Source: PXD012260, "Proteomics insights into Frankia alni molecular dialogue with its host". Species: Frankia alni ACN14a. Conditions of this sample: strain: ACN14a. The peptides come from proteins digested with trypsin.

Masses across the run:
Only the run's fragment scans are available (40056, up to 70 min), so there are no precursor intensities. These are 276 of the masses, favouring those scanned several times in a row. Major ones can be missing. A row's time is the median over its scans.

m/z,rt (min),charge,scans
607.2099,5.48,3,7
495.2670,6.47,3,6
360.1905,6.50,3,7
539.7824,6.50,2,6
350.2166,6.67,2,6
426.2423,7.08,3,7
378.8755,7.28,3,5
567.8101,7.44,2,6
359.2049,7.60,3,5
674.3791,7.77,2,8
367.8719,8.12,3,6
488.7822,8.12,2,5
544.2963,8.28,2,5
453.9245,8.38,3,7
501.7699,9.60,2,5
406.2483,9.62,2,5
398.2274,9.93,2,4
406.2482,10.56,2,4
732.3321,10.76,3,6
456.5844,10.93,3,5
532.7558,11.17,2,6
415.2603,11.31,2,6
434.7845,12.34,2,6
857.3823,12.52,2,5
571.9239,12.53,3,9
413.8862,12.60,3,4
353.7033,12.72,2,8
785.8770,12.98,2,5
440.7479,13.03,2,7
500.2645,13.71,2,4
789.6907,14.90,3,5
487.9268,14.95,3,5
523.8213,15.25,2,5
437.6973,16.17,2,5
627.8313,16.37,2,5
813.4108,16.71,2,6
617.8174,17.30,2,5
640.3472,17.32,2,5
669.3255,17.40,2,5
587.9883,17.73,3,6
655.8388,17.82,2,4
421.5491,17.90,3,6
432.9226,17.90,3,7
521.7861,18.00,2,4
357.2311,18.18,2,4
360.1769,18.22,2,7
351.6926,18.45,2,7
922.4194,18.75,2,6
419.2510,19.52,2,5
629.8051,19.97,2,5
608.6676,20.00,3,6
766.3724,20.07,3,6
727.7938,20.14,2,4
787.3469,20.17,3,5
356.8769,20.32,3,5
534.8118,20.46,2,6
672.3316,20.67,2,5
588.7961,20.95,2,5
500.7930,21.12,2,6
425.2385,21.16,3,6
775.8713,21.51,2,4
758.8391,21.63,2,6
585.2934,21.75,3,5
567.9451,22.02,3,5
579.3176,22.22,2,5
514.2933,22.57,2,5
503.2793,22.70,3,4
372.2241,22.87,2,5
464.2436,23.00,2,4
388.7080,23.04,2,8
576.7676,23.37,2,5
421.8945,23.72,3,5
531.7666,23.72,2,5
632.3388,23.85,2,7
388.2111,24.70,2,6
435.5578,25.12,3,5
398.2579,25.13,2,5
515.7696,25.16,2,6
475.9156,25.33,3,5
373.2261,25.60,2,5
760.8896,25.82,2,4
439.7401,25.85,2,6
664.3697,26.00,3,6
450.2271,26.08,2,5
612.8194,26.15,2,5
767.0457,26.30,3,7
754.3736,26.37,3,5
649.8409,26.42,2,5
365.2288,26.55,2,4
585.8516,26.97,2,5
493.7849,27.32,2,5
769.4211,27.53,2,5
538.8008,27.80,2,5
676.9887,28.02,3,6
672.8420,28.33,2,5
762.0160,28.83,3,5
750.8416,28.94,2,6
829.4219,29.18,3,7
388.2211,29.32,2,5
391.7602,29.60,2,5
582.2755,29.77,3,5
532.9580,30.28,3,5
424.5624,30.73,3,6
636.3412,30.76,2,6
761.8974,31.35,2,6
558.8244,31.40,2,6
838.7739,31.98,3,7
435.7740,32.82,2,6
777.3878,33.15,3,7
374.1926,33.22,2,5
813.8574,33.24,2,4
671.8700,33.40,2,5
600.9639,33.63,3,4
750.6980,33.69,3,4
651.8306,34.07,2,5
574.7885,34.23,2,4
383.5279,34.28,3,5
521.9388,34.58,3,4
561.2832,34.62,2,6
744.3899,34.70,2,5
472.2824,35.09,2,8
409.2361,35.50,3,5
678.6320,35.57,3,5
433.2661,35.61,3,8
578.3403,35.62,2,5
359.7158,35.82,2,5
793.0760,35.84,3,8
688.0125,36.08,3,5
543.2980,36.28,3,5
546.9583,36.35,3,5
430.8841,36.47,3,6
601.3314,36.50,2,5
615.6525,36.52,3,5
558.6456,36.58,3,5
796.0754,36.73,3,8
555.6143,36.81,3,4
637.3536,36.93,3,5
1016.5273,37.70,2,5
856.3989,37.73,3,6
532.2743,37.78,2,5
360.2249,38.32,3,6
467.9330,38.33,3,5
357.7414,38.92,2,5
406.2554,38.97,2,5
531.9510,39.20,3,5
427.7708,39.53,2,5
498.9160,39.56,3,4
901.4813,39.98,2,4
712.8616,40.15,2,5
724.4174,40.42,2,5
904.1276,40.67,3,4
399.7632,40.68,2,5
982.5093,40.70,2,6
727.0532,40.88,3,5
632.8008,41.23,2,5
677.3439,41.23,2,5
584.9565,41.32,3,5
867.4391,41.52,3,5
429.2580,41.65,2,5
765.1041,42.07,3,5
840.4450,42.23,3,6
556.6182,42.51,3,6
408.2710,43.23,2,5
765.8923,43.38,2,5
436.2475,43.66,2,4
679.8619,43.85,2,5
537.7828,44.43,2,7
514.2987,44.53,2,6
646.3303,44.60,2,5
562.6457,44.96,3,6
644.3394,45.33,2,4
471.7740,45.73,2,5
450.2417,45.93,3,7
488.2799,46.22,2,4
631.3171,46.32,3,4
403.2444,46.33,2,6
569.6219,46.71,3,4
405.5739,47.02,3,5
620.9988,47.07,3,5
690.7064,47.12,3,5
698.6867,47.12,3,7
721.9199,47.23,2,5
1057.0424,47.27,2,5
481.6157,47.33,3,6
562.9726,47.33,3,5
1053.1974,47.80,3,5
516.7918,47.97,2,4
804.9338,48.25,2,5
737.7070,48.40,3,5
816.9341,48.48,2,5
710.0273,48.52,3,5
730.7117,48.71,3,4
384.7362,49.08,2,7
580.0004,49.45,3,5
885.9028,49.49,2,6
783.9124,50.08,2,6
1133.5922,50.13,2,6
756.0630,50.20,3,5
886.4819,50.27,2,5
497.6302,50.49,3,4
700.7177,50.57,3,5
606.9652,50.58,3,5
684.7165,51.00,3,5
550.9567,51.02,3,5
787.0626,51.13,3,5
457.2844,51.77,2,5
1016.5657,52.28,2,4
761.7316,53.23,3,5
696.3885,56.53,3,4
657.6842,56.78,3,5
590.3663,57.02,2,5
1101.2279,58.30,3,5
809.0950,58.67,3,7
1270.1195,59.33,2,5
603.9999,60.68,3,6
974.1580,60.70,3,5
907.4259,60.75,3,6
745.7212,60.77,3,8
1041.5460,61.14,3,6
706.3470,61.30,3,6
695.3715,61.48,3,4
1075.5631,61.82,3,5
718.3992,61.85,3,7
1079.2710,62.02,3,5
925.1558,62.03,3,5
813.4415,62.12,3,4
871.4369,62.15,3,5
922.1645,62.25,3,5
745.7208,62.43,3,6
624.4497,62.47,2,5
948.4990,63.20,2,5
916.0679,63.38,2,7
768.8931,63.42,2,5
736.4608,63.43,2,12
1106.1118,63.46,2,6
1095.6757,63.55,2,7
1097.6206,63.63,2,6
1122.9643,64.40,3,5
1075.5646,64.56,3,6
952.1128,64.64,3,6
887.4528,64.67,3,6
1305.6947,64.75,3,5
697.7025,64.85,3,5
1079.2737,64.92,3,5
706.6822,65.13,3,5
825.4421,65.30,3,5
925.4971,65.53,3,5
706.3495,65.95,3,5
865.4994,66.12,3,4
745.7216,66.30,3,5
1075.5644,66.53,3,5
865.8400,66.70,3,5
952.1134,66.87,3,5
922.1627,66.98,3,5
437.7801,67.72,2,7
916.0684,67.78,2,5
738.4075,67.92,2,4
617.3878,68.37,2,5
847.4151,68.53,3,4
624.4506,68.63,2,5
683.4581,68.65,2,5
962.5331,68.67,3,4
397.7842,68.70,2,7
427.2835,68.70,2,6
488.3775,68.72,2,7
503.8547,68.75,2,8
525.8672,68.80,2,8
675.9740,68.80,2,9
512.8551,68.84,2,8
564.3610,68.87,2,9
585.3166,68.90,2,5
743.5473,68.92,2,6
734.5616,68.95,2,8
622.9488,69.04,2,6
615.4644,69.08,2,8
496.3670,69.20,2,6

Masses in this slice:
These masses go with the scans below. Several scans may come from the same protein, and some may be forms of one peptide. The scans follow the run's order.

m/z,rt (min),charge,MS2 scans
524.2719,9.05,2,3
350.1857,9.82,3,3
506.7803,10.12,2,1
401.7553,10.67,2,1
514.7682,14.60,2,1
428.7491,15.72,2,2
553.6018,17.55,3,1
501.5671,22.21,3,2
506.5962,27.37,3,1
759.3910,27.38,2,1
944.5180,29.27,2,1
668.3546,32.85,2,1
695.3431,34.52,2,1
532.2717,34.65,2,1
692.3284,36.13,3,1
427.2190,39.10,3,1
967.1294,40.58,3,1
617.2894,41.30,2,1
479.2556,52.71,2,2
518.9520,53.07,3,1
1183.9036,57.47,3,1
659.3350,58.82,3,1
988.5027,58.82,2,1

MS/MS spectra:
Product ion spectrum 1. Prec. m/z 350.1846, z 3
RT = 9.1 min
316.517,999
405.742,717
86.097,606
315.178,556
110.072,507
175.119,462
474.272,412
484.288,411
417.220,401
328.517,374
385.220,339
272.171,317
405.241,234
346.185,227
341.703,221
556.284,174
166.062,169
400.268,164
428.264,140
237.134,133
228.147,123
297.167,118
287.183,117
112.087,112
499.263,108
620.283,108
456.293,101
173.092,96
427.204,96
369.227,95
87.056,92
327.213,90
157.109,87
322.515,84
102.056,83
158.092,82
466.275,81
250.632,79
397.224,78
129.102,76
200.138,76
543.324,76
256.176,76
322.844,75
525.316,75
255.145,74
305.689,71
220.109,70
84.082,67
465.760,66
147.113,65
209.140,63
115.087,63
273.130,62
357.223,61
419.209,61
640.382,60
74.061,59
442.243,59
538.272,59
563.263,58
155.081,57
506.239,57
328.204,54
Suggested sequence: RASLGGSM[Oxidation]PR at M+1
Estimated confidence: high
Fragment ions:
86.097,imm. L/I
112.087,imm. R-NH3
157.109,y1-H2O
158.092,b3(2+)
175.119,y1
228.147,b2
255.145,y2-NH3
272.171,y2
273.130,y5-H2O(2+)
287.183,a3
297.167,b3-H2O
315.178,b3
328.517,parent-CH4SO(3+)
400.268,a4
419.209,y3
428.264,b4
442.243,y4-CH4SO
499.263,y5-CH4SO
506.239,y4
556.284,y6-CH4SO
563.263,y5
620.283,y6

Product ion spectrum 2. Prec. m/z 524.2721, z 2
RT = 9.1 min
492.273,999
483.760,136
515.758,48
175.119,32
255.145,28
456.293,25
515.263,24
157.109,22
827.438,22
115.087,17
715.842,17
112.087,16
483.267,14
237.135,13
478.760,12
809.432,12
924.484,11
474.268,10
Suggested sequence: RASLGGSM[Oxidation]PR
Estimated confidence: low
Fragment ions:
112.087,imm. R-NH3
157.109,y1-H2O
175.119,y1
255.145,y2-NH3
492.273,parent-CH4SO(2+)
515.263,parent-H2O(2+)
515.758,parent-NH3(2+)
809.432,b9-CH4SO
827.438,y9-CH4SO

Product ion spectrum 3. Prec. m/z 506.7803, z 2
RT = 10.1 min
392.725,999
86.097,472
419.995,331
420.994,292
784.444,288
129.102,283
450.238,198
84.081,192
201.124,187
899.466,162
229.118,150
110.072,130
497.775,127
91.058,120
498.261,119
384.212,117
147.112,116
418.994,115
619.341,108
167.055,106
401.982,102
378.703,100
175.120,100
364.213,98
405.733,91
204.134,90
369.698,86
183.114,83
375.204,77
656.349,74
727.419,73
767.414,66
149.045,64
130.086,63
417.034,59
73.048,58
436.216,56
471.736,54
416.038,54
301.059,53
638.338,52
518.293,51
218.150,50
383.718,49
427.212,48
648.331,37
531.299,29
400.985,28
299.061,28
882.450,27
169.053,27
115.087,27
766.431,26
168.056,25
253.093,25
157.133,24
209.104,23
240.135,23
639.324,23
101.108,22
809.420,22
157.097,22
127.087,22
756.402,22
Suggested sequence: LDGPVRGNGK
Estimated confidence: high
Fragment ions:
84.081,imm. K-NH3
86.097,imm. L/I
101.108,imm. K
129.102,y1-H2O
130.086,y1-NH3
147.112,y1
201.124,a2
204.134,y2
229.118,b2
364.213,y7(2+)
384.212,y8-NH3(2+)
392.725,y8(2+)
450.238,y9(2+)
497.775,parent-H2O(2+)
498.261,parent-NH3(2+)
531.299,y5
727.419,y7
767.414,y8-NH3
784.444,y8
809.420,b8
882.450,y9-NH3
899.466,y9

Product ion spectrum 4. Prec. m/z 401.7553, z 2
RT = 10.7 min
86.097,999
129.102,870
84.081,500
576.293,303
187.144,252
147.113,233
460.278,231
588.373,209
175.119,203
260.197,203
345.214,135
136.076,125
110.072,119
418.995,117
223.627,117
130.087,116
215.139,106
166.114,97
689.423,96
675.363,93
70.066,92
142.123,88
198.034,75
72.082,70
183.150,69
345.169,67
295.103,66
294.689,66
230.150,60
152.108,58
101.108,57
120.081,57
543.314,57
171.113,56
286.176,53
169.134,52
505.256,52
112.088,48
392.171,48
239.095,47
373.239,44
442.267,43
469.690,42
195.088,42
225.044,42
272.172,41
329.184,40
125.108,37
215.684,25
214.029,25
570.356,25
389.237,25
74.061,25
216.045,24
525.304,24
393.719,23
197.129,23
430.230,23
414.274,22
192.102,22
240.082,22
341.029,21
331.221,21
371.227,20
Suggested sequence: LTKAELK
Estimated confidence: high
Fragment ions:
74.061,imm. T
84.081,imm. K-NH3
86.097,imm. L/I
101.108,imm. K
129.102,y1-H2O
130.087,y1-NH3
147.113,y1
187.144,a2
197.129,b2-H2O
215.139,b2
230.150,TK internal
260.197,y2
286.176,y5-NH3(2+)
294.689,y5(2+)
329.184,KAE internal
345.214,y6(2+)
371.227,y3-H2O
389.237,y3
414.274,b4
430.230,TKAE internal
442.267,y4-H2O
460.278,y4
525.304,b5-H2O
543.314,b5
570.356,y5-H2O
588.373,y5
689.423,y6

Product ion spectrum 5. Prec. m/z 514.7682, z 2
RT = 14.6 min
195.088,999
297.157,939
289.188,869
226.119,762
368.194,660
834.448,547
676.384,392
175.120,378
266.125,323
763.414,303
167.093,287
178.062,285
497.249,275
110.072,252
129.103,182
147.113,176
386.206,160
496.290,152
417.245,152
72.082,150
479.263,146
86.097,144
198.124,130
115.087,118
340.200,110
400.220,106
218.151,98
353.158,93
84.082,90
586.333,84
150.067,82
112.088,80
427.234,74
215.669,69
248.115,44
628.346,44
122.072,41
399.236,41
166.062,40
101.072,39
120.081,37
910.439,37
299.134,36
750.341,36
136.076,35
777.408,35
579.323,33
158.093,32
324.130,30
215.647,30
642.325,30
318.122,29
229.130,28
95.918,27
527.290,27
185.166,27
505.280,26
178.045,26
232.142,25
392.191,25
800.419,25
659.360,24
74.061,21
Suggested sequence: GHASPGIYAR
Estimated confidence: high
Fragment ions:
86.097,imm. L/I
110.072,imm. H
112.088,imm. R-NH3
136.076,imm. Y
158.093,y1-NH3
167.093,a2
175.120,y1
195.088,b2
229.130,y2-NH3
248.115,b3-H2O
266.125,b3
353.158,b4
392.191,b8(2+)
505.280,y4-NH3
579.323,y5
659.360,y6-NH3
676.384,y6
763.414,y7
834.448,y8

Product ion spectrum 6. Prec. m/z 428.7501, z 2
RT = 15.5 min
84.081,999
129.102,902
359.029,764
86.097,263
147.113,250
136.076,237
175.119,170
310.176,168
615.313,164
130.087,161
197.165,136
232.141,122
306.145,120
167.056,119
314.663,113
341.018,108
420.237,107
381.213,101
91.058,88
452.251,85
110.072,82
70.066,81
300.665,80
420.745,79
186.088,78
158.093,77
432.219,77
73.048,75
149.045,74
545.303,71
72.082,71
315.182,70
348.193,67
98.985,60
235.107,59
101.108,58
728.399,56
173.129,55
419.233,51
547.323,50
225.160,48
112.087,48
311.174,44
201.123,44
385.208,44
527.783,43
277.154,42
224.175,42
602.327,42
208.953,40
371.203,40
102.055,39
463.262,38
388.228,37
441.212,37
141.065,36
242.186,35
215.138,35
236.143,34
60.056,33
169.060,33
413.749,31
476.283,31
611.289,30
Suggested sequence: KLYAAYK
Estimated confidence: high
Fragment ions:
84.081,imm. K-NH3
86.097,imm. L/I
101.108,a1
129.102,y1-H2O
130.087,y1-NH3
136.076,imm. Y
147.113,y1
224.175,b2-H2O
225.160,b2-NH3
242.186,b2
306.145,YAA internal
310.176,y2
348.193,LYA internal
381.213,y3
420.237,parent-NH3(2+)
452.251,y4
476.283,b4
547.323,b5
615.313,y5
728.399,y6

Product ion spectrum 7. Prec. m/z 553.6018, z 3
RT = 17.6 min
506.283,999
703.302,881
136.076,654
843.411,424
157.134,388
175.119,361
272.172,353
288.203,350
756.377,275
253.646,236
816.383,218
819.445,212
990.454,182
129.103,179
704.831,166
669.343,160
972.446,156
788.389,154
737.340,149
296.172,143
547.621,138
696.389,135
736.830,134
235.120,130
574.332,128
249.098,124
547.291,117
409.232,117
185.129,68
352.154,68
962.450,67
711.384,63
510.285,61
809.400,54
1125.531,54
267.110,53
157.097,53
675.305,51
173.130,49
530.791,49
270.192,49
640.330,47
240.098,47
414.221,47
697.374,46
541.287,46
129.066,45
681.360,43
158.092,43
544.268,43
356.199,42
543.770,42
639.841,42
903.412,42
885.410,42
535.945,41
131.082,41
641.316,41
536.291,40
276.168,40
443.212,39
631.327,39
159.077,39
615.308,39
Suggested sequence: RESESGGLSSYPHPR
Estimated confidence: high
Fragment ions:
136.076,imm. Y
158.092,y1-NH3
175.119,y1
235.120,PH internal
253.646,y4(2+)
272.172,y2
352.154,b7(2+)
409.232,y3
443.212,b9-H2O(2+)
506.283,y4
669.343,y5
675.305,a7
703.302,b7
756.377,y6
788.389,a8
816.383,b8
843.411,y7
885.410,b9-H2O
903.412,b9
962.450,a10
972.446,b10-H2O
990.454,b10

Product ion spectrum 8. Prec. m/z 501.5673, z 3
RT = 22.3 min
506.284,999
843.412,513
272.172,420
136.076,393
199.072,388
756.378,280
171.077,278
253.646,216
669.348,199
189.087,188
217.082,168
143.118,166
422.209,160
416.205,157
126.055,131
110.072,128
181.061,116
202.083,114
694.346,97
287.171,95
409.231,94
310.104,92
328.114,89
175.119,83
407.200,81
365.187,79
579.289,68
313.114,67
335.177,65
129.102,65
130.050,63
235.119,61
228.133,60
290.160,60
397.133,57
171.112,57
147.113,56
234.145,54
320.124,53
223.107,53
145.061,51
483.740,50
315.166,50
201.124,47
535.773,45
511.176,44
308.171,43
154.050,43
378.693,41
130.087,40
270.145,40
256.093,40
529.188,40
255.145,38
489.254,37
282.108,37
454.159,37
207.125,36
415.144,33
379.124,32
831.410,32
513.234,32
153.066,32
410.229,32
Against scan 7, this peptide measures about 156.10 Da lighter. Recurring here: scan 7's y1, y2, y3, y4, y4(2+), y5, y6 and y7.
Suggested sequence: ESESGGLSSYPHPR
Estimated confidence: high
Fragment ions:
110.072,imm. H
136.076,imm. Y
143.118,GL-CO internal
145.061,SG internal
171.112,GL internal
175.119,y1
189.087,a2
199.072,b2-H2O
201.124,LS internal
202.083,SGG internal
207.125,PH-CO internal
217.082,b2
228.133,GGL internal
235.119,PH internal
253.646,y4(2+)
255.145,y2-NH3
272.172,y2
315.166,SGGL internal
328.114,b3-H2O
335.177,y5(2+)
378.693,y6(2+)
409.231,y3
415.144,b4-H2O
422.209,y7(2+)
489.254,y4-NH3
506.284,y4
529.188,b6-H2O
535.773,y10(2+)
579.289,y11(2+)
669.348,y5
756.378,y6
843.412,y7

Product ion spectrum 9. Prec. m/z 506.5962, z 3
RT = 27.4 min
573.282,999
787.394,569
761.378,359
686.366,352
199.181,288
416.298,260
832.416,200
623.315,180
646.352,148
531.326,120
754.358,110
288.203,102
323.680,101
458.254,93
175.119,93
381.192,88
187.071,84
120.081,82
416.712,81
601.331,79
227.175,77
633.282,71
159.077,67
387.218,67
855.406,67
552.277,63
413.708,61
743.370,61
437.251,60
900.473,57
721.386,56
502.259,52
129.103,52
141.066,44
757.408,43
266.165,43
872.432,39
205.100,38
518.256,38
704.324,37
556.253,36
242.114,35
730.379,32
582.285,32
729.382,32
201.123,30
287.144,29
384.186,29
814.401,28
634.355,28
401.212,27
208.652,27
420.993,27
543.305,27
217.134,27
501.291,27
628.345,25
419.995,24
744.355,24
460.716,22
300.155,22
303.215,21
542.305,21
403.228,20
Suggested sequence: RMVADLADDDLRK
Estimated confidence: high
Fragment ions:
129.103,y1-H2O
187.071,AD internal
208.652,y3(2+)
266.165,y4(2+)
287.144,b5(2+)
300.155,ADL internal
303.215,y2
323.680,y5(2+)
381.192,y6(2+)
387.218,b3
416.298,y3
416.712,y7(2+)
458.254,b4
531.326,y4
556.253,b5-NH3
573.282,b5
628.345,y5-H2O
646.352,y5
686.366,b6
743.370,y6-H2O
744.355,y6-NH3
757.408,b7
761.378,y6
814.401,y7-H2O
832.416,y7
855.406,b8-NH3
872.432,b8
Looks chimeric with: GTTMADVYR [z=2] - b2 159.077, y1 175.119, y3 437.251, y4 552.277, y5 623.315, y6 754.358

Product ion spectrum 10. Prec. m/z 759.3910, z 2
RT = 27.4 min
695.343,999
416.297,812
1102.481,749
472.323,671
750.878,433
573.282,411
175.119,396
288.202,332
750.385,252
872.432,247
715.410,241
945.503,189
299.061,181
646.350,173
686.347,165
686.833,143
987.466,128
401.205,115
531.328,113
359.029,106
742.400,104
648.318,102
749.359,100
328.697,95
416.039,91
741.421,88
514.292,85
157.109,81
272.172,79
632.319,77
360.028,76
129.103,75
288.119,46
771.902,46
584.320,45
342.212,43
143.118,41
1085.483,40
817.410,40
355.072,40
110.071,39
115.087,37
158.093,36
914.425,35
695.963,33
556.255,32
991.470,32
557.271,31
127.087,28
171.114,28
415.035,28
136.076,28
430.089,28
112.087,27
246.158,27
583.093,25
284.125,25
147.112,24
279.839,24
The same neutral mass as scan 9, at another charge and at about the same time. Shared peaks include scan 9's b5, b8, y3, y4 and y5.
Suggested sequence: RMVADLADDDLRK
Estimated confidence: fairly high
Fragment ions:
112.087,imm. R-NH3
129.103,y1-H2O
143.118,VA-CO internal
147.112,y1
171.114,VA internal
416.297,y3
514.292,y4-NH3
531.328,y4
556.255,b5-NH3
557.271,y10-H2O(2+)
573.282,b5
646.350,y5
686.347,b12(2+)
750.385,parent-H2O(2+)
750.878,parent-NH3(2+)
872.432,b8
945.503,y8
987.466,b9
1102.481,b10

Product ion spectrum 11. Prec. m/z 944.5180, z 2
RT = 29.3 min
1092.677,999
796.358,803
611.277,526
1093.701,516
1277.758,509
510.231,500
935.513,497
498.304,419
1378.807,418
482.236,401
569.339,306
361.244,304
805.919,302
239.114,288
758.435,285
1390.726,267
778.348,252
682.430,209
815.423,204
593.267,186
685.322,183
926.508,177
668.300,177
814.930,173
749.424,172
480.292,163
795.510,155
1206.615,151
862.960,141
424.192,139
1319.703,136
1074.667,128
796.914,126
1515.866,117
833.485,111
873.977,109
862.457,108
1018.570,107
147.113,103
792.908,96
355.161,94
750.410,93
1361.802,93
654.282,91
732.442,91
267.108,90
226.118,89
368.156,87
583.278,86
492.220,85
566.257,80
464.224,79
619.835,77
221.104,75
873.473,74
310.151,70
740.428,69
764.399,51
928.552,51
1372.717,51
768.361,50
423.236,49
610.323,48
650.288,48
Suggested sequence: AATEHTGQPTVILAHTIK
Estimated confidence: high
Fragment ions:
147.113,y1
221.104,HT-H2O internal
226.118,b3-H2O
239.114,HT internal
267.108,EH internal
310.151,AHT internal
355.161,b4-H2O
361.244,y3
368.156,TEH internal
423.236,LAHT internal
424.192,HTGQ internal
480.292,y4-H2O
482.236,a5
492.220,b5-H2O
498.304,y4
510.231,b5
569.339,y5
593.267,b6-H2O
611.277,b6
650.288,b7-H2O
668.300,b7
682.430,y6
749.424,y14-H2O(2+)
758.435,y14(2+)
764.399,b15(2+)
768.361,a8
778.348,b8-H2O
795.510,y7
796.358,b8
805.919,b16-H2O(2+)
814.930,b16(2+)
862.457,b17-H2O(2+)
862.960,b17-NH3(2+)
873.473,y16(2+)
873.977,y16(2+) M+1
935.513,parent-H2O(2+)
1074.667,y10-H2O
1092.677,y10
1206.615,b12
1277.758,y12
1319.703,b13
1372.717,b14-H2O
1378.807,y13
1390.726,b14
1515.866,y14

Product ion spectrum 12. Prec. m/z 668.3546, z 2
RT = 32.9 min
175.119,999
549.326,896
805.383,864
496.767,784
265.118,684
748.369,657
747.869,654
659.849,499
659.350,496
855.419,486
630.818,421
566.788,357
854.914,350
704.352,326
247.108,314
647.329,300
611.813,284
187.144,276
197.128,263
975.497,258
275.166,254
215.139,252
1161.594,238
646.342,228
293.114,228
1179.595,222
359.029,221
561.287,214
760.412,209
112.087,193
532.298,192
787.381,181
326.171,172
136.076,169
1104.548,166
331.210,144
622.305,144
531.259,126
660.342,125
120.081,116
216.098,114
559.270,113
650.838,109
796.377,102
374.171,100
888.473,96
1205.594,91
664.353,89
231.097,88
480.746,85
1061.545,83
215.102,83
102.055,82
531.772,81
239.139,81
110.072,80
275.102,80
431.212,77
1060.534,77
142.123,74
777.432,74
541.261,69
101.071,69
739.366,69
Suggested sequence: LTESQLDAFRR
Estimated confidence: high
Fragment ions:
101.071,imm. Q
102.055,imm. E
112.087,imm. R-NH3
120.081,imm. F
175.119,y1
187.144,a2
197.128,b2-H2O
215.139,b2
216.098,SQ internal
231.097,TE internal
326.171,b3-H2O
431.212,b4
496.767,y8(2+)
532.298,y4-NH3
541.261,b5-H2O
549.326,y4
559.270,b5
561.287,y9(2+)
611.813,y10(2+)
646.342,y5-H2O
647.329,y5-NH3
659.350,parent-H2O(2+)
659.849,parent-NH3(2+)
664.353,y5
760.412,y6-NH3
777.432,y6
787.381,b7
888.473,y7-NH3
975.497,y8-NH3
1104.548,y9-NH3
1161.594,b10
1205.594,y10-NH3

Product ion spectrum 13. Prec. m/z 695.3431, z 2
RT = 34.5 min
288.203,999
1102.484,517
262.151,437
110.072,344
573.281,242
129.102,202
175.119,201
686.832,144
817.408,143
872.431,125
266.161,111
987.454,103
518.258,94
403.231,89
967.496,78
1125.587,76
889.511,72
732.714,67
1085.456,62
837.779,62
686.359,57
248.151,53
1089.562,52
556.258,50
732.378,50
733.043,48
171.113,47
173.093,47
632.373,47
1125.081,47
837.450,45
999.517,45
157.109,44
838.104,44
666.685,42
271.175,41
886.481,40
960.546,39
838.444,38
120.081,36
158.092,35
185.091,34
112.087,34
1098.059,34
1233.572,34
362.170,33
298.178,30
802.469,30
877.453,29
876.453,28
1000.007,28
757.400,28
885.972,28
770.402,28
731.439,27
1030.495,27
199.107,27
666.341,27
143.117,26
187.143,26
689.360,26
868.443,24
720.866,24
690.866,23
Against scan 9, this peptide measures about 128.10 Da lighter. Recurring here: scan 9's b5, b6, b7 and b8. Moved by the same mass: that scan's y2 to 175.119 (y1 here), y3 to 288.203 (y2 here), y4 to 403.231 (y3 here), y5 to 518.258 (y4 here).
Suggested sequence: RMVADLADDDLR
Estimated confidence: high
Fragment ions:
112.087,imm. R-NH3
143.117,VA-CO internal
157.109,y1-H2O
158.092,y1-NH3
171.113,VA internal
175.119,y1
271.175,y2-NH3
288.203,y2
403.231,y3
518.258,y4
556.258,b5-NH3
573.281,b5
686.359,b6
686.832,parent-NH3(2+)
757.400,b7
817.408,y7
872.431,b8
987.454,b9
1085.456,b10-NH3
1102.484,b10
1233.572,y11
Looks chimeric with: TAEEASAVVTSAVR [z=2] - b2 173.093, y6 632.373, y7 731.439, y9 889.511, y10 960.546

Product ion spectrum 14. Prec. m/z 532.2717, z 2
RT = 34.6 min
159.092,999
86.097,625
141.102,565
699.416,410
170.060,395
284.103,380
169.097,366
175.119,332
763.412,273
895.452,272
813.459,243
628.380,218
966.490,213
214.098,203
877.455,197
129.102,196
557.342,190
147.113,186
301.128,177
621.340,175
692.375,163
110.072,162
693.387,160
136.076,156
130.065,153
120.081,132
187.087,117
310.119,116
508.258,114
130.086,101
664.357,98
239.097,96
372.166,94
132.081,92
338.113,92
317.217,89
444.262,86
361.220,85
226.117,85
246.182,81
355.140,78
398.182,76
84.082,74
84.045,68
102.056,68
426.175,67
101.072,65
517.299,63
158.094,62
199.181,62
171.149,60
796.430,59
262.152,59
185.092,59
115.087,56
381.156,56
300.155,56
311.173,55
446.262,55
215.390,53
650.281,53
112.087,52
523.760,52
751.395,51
Suggested sequence: WNAAIM[Oxidation]VSR
Estimated confidence: high
Fragment ions:
86.097,imm. L/I
112.087,imm. R-NH3
158.094,y1-NH3
159.092,imm. W
175.119,y1
262.152,y2
284.103,b2-NH3
301.128,b2
311.173,y5(2+)
355.140,b3-NH3
361.220,y3
372.166,b3
426.175,b4-NH3
508.258,y4
523.760,parent-NH3(2+)
557.342,y5-CH4SO
621.340,y5
628.380,y6-CH4SO
692.375,y6
699.416,y7-CH4SO
763.412,y7
813.459,y8-CH4SO
877.455,y8

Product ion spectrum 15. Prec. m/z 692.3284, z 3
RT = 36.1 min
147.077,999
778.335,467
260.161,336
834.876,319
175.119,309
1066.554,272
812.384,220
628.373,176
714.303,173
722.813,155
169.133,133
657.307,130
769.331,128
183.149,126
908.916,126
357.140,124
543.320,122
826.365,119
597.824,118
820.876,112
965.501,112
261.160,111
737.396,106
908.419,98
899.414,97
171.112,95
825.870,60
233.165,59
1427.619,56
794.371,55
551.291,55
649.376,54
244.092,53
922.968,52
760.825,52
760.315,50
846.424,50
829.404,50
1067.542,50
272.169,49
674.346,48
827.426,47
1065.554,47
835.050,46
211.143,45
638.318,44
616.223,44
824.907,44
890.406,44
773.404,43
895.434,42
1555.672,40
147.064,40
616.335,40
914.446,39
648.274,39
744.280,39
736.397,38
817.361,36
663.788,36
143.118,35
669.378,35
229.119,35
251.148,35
Suggested sequence: GKDHLSSSPGSDSGDQIFIQ
Estimated confidence: fairly high
Fragment ions:
147.077,y1
233.165,IF-CO internal
244.092,DQ internal
251.148,HL internal
260.161,y2
261.160,IF internal
357.140,PGSD internal
551.291,b5
638.318,b6
648.274,b14-NH3(2+)
714.303,b15(2+)
769.331,b16-H2O(2+)
778.335,b16(2+)
794.371,b8-H2O
812.384,b8
825.870,b17-H2O(2+)
826.365,b17-NH3(2+)
834.876,b17(2+)
899.414,b18-H2O(2+)
908.419,b18(2+)
908.916,b18(2+) M+1
1427.619,b15
1555.672,b16

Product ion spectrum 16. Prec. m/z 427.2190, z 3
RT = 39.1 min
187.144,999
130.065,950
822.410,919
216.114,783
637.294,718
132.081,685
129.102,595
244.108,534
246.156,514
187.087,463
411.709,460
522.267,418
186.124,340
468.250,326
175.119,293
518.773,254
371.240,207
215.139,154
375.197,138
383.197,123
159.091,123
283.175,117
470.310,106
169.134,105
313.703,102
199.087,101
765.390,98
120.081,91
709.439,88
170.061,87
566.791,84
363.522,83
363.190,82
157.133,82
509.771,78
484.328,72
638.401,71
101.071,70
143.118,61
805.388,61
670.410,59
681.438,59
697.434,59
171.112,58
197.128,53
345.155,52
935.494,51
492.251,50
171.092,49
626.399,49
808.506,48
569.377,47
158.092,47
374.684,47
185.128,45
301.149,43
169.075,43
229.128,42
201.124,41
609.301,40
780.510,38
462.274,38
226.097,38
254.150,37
Suggested sequence: GWTLGKDFEAR
Estimated confidence: high
Fragment ions:
120.081,imm. F
143.118,LG-CO internal
158.092,y1-NH3
159.091,imm. W
171.112,LG internal
175.119,y1
186.124,GK internal
187.144,TL-CO internal
197.128,TL-H2O internal
215.139,TL internal
216.114,a2
226.097,b2-H2O
229.128,y2-NH3
244.108,b2
246.156,y2
301.149,GKD internal
345.155,b3
374.684,y6-NH3(2+)
375.197,y3
383.197,y6(2+)
411.709,y7(2+)
468.250,y8(2+)
509.771,y9-H2O(2+)
518.773,y9(2+)
522.267,y4
637.294,y5
765.390,y6
805.388,y7-NH3
822.410,y7
935.494,y8

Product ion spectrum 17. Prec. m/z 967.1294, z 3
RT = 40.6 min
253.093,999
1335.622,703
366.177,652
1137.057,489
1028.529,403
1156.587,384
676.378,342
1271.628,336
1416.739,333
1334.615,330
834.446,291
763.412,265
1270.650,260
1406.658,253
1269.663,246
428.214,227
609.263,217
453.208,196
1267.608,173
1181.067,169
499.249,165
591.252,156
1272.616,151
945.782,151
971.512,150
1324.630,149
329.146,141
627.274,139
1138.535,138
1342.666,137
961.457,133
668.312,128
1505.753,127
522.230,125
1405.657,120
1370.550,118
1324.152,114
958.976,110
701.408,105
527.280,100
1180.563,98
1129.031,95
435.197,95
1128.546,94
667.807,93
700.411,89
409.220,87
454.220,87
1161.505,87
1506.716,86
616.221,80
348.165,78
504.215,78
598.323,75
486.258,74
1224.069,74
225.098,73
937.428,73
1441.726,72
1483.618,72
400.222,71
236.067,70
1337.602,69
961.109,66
Compared with scan 5, the neutral mass is about 1870.84 Da heavier. Recurring here: that scan's y6, y7 and y8.
Suggested sequence: DHLSSSPGSDSGDQIFIQGHASPGIYAR
Estimated confidence: high
Fragment ions:
225.098,a2
253.093,b2
329.146,SSPG internal
348.165,b3-H2O
366.177,b3
409.220,y3
435.197,b4-H2O
453.208,b4
486.258,y9(2+)
522.230,b5-H2O
609.263,b6-H2O
627.274,b6
676.378,y6
763.412,y7
834.446,y8
958.976,y18(2+)
961.109,parent-H2O(3+)
961.457,parent-NH3(3+)
971.512,y9
1028.529,y10
1128.546,y22-NH3(2+)
1137.057,y22(2+)
1156.587,y11
1180.563,y23(2+)
1181.067,y23(2+) M+1
1224.069,y24(2+)
1267.608,y25(2+)
1269.663,y12
1324.152,y26(2+)
1370.550,b14
1416.739,y13
1483.618,b15

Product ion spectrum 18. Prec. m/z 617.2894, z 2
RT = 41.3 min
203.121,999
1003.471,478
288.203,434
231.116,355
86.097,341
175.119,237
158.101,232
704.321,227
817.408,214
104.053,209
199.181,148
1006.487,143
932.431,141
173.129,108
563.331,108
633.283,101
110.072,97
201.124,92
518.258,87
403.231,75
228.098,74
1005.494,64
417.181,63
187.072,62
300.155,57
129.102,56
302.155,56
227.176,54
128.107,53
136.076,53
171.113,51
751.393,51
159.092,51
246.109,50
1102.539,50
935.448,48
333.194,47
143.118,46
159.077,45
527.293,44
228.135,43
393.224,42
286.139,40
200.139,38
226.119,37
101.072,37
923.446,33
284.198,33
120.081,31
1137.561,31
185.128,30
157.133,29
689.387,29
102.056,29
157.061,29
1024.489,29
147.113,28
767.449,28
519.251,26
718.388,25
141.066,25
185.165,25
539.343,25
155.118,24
Relative to scan 13, the neutral mass is about 156.11 Da lighter. Shared peaks include scan 13's y1, y2, y3, y4 and y7. Moved by the same mass: scan 13's b5 to 417.181 (b4 here).
Suggested sequence: MVADLADDDLR
Estimated confidence: fairly high
Fragment ions:
86.097,imm. L/I
104.053,imm. M
143.118,VA-CO internal
157.133,LA-CO internal
159.077,AD-CO internal
171.113,VA internal
175.119,y1
185.128,LA internal
187.072,AD internal
203.121,a2
231.116,b2
286.139,VAD internal
288.203,y2
300.155,ADL internal
302.155,b3
403.231,y3
417.181,b4
518.258,y4
633.283,y5
704.321,y6
817.408,y7
932.431,y8
1003.471,y9
1102.539,y10

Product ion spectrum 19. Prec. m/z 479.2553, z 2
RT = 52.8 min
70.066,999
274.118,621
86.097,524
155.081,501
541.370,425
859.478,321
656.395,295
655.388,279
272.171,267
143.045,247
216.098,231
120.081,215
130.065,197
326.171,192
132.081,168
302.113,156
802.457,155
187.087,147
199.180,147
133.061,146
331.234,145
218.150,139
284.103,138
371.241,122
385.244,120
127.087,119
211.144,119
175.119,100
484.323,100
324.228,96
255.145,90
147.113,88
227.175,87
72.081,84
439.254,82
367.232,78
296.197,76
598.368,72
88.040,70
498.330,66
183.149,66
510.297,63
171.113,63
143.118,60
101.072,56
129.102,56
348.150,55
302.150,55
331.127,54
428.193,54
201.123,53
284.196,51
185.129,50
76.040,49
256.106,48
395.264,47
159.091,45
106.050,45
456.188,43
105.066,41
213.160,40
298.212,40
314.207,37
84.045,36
Suggested sequence: DWDPLLAK
Estimated confidence: high
Fragment ions:
70.066,imm. P
86.097,imm. L/I
88.040,a1
129.102,y1-H2O
147.113,y1
159.091,imm. W
201.123,y2-NH3
218.150,y2
274.118,a2
284.103,b2-H2O
298.212,LLA internal
302.113,b2
314.207,y3-NH3
324.228,PLL internal
326.171,DPL internal
331.234,y3
395.264,PLLA internal
439.254,DPLL internal
541.370,y5
656.395,y6

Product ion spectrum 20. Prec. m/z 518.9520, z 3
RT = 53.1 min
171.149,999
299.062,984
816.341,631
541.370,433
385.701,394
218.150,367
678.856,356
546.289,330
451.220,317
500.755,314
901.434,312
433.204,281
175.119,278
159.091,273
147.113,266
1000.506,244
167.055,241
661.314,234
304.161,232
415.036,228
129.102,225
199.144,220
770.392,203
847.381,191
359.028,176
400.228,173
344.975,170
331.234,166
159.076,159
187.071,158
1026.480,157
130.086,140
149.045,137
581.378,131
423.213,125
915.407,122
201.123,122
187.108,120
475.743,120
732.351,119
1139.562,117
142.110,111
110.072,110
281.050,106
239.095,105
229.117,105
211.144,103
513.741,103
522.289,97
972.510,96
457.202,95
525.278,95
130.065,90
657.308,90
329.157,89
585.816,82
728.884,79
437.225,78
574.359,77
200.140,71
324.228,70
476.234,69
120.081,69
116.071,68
Relative to scan 19, the neutral mass is about 597.34 Da heavier. The peaks in common include that scan's y1, y2, y3 and y5.
Suggested sequence: VVWGRDWDPLLAK
Estimated confidence: high
Fragment ions:
129.102,y1-H2O
130.086,y1-NH3
147.113,y1
159.091,imm. W
171.149,a2
199.144,b2
200.140,y2-H2O
201.123,y2-NH3
218.150,y2
324.228,PLL internal
329.157,GRD internal
331.234,y3
541.370,y5
585.816,y10(2+)
678.856,y11(2+)

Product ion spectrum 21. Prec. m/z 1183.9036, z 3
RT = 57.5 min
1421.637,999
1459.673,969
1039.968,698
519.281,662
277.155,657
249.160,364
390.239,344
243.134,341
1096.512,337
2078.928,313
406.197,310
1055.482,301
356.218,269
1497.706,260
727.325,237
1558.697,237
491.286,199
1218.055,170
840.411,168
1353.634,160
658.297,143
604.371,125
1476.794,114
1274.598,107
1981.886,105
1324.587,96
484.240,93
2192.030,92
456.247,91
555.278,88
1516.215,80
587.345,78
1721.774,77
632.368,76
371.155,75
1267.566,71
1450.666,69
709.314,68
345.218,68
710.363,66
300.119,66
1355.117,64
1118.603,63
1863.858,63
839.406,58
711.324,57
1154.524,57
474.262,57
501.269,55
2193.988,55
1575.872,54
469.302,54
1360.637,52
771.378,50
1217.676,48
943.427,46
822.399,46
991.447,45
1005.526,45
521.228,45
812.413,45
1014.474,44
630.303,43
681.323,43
Suggested sequence: LYLEIPDSALAGDLPPYYHPGPDSEEIQYMR
Estimated confidence: high
Fragment ions:
243.134,LE internal
249.160,a2
277.155,b2
300.119,PDS internal
356.218,LEI internal
371.155,PDSA internal
390.239,b3
406.197,YLE internal
484.240,PDSAL internal
491.286,a4
501.269,b4-H2O
519.281,b4
555.278,PDSALA internal
604.371,a5
632.368,b5
658.297,PPYYH internal
710.363,y5
711.324,y12(2+)
839.406,y6
991.447,y16(2+)
1039.968,y17(2+)
1055.482,y8
1096.512,y18(2+)
1218.055,y21(2+)
1267.566,y10
1274.598,y22(2+)
1324.587,y11
1353.634,y24(2+)
1421.637,y12
1450.666,y26-H2O(2+)
1459.673,y26(2+)
1516.215,y27(2+)
1558.697,y13
1721.774,y14
1981.886,y16
2078.928,y17
2192.030,y18

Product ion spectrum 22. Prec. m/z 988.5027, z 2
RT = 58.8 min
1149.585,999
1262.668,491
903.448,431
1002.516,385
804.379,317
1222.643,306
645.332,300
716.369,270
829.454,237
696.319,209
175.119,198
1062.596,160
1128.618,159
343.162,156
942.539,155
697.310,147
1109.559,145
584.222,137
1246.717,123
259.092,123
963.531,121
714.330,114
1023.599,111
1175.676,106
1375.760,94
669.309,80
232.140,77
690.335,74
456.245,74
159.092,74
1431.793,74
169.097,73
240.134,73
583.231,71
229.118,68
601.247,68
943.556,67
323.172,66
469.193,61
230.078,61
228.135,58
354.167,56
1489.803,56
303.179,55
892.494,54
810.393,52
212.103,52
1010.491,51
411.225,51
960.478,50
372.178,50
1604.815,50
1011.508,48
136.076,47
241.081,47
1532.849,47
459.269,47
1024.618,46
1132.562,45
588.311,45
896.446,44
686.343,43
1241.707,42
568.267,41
Suggested sequence: EELDNLIFVVNC[Carbamidomethyl]NLQR
Estimated confidence: high
Fragment ions:
175.119,y1
228.135,NL internal
229.118,LD internal
230.078,DN internal
241.081,b2-H2O
259.092,b2
303.179,y2
343.162,LDN internal
354.167,b3-H2O
372.178,b3
456.245,LDNL internal
469.193,b4-H2O
583.231,b5-H2O
584.222,b5-NH3
601.247,b5
690.335,y5
696.319,b6-H2O
697.310,b6-NH3
714.330,b6
804.379,y6
810.393,b7-NH3
903.448,y7
1002.516,y8
1132.562,y9-NH3
1149.585,y9
1262.668,y10
1375.760,y11
1489.803,y12
1604.815,y13

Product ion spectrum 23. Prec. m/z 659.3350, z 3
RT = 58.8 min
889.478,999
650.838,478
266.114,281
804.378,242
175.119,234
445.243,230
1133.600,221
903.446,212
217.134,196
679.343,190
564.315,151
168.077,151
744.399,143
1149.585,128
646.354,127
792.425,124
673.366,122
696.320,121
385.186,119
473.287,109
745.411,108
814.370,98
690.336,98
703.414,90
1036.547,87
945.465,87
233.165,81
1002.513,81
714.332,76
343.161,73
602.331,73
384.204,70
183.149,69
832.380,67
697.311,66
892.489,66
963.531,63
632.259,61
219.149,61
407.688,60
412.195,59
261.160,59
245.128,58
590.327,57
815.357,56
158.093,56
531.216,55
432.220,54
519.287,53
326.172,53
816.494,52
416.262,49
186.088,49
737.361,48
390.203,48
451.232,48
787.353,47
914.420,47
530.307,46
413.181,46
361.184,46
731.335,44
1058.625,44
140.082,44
The same neutral mass as scan 22, in a different charge state and at about the same time. Shared peaks include scan 22's b6, y1, y5, y6, y7, y8 and y9.
Suggested sequence: EELDNLIFVVNC[Carbamidomethyl]NLQR
Estimated confidence: high
Fragment ions:
158.093,y1-NH3
175.119,y1
343.161,LDN internal
416.262,y3
530.307,y4
690.336,y5
696.320,b6-H2O
697.311,b6-NH3
714.332,b6
787.353,y6-NH3
804.378,y6
903.446,y7
1002.513,y8
1149.585,y9
Looks chimeric with: QGPFPLDLFER [z=2] - b2 186.088, y3 451.232, y4 564.315, y5 679.343, y6 792.425, y7 889.478, y8 1036.547, y9 1133.600

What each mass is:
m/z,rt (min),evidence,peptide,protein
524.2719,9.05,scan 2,RASLGGSM[Oxidation]PR (uncertain),"aceE, if the peptide is right"
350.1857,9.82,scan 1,RASLGGSM[Oxidation]PR at M+1,aceE
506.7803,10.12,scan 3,LDGPVRGNGK,aceE
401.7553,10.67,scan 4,LTKAELK,aceE
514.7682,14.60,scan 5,GHASPGIYAR,aceE
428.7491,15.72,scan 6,KLYAAYK,aceE
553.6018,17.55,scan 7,RESESGGLSSYPHPR,aceE
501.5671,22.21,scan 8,ESESGGLSSYPHPR,aceE
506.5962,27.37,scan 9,RMVADLADDDLRK,aceE
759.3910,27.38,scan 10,RMVADLADDDLRK,aceE
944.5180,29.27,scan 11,AATEHTGQPTVILAHTIK,aceE
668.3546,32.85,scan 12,LTESQLDAFRR,aceE
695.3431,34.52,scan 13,RMVADLADDDLR,aceE
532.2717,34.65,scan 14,WNAAIM[Oxidation]VSR,aceE
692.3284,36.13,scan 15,GKDHLSSSPGSDSGDQIFIQ,aceE
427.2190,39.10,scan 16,GWTLGKDFEAR,aceE
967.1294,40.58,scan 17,DHLSSSPGSDSGDQIFIQGHASPGIYAR,aceE
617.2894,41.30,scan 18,MVADLADDDLR,aceE
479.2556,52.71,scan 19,DWDPLLAK,aceE
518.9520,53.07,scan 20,VVWGRDWDPLLAK,aceE
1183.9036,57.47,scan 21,LYLEIPDSALAGDLPPYYHPGPDSEEIQYMR,aceE
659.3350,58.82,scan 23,EELDNLIFVVNC[Carbamidomethyl]NLQR,aceE
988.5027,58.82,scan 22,EELDNLIFVVNC[Carbamidomethyl]NLQR,aceE

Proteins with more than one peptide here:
- Scans 1, 3, 4, 5, 6, 7, 8, 9, 10, 11, 12, 13, 14, 15, 16, 17, 18, 19, 20, 21, 22 and 23: 20 peptides of Pyruvate dehydrogenase E1 component (aceE, Q0RFQ0). These scans cover residues 101-109, 141-170, 177-201, 268-293, 312-324, 366-378, 388-423, 432-438, 444-474 and 477-486 of its 926 residues. Scan 2 may belong here too.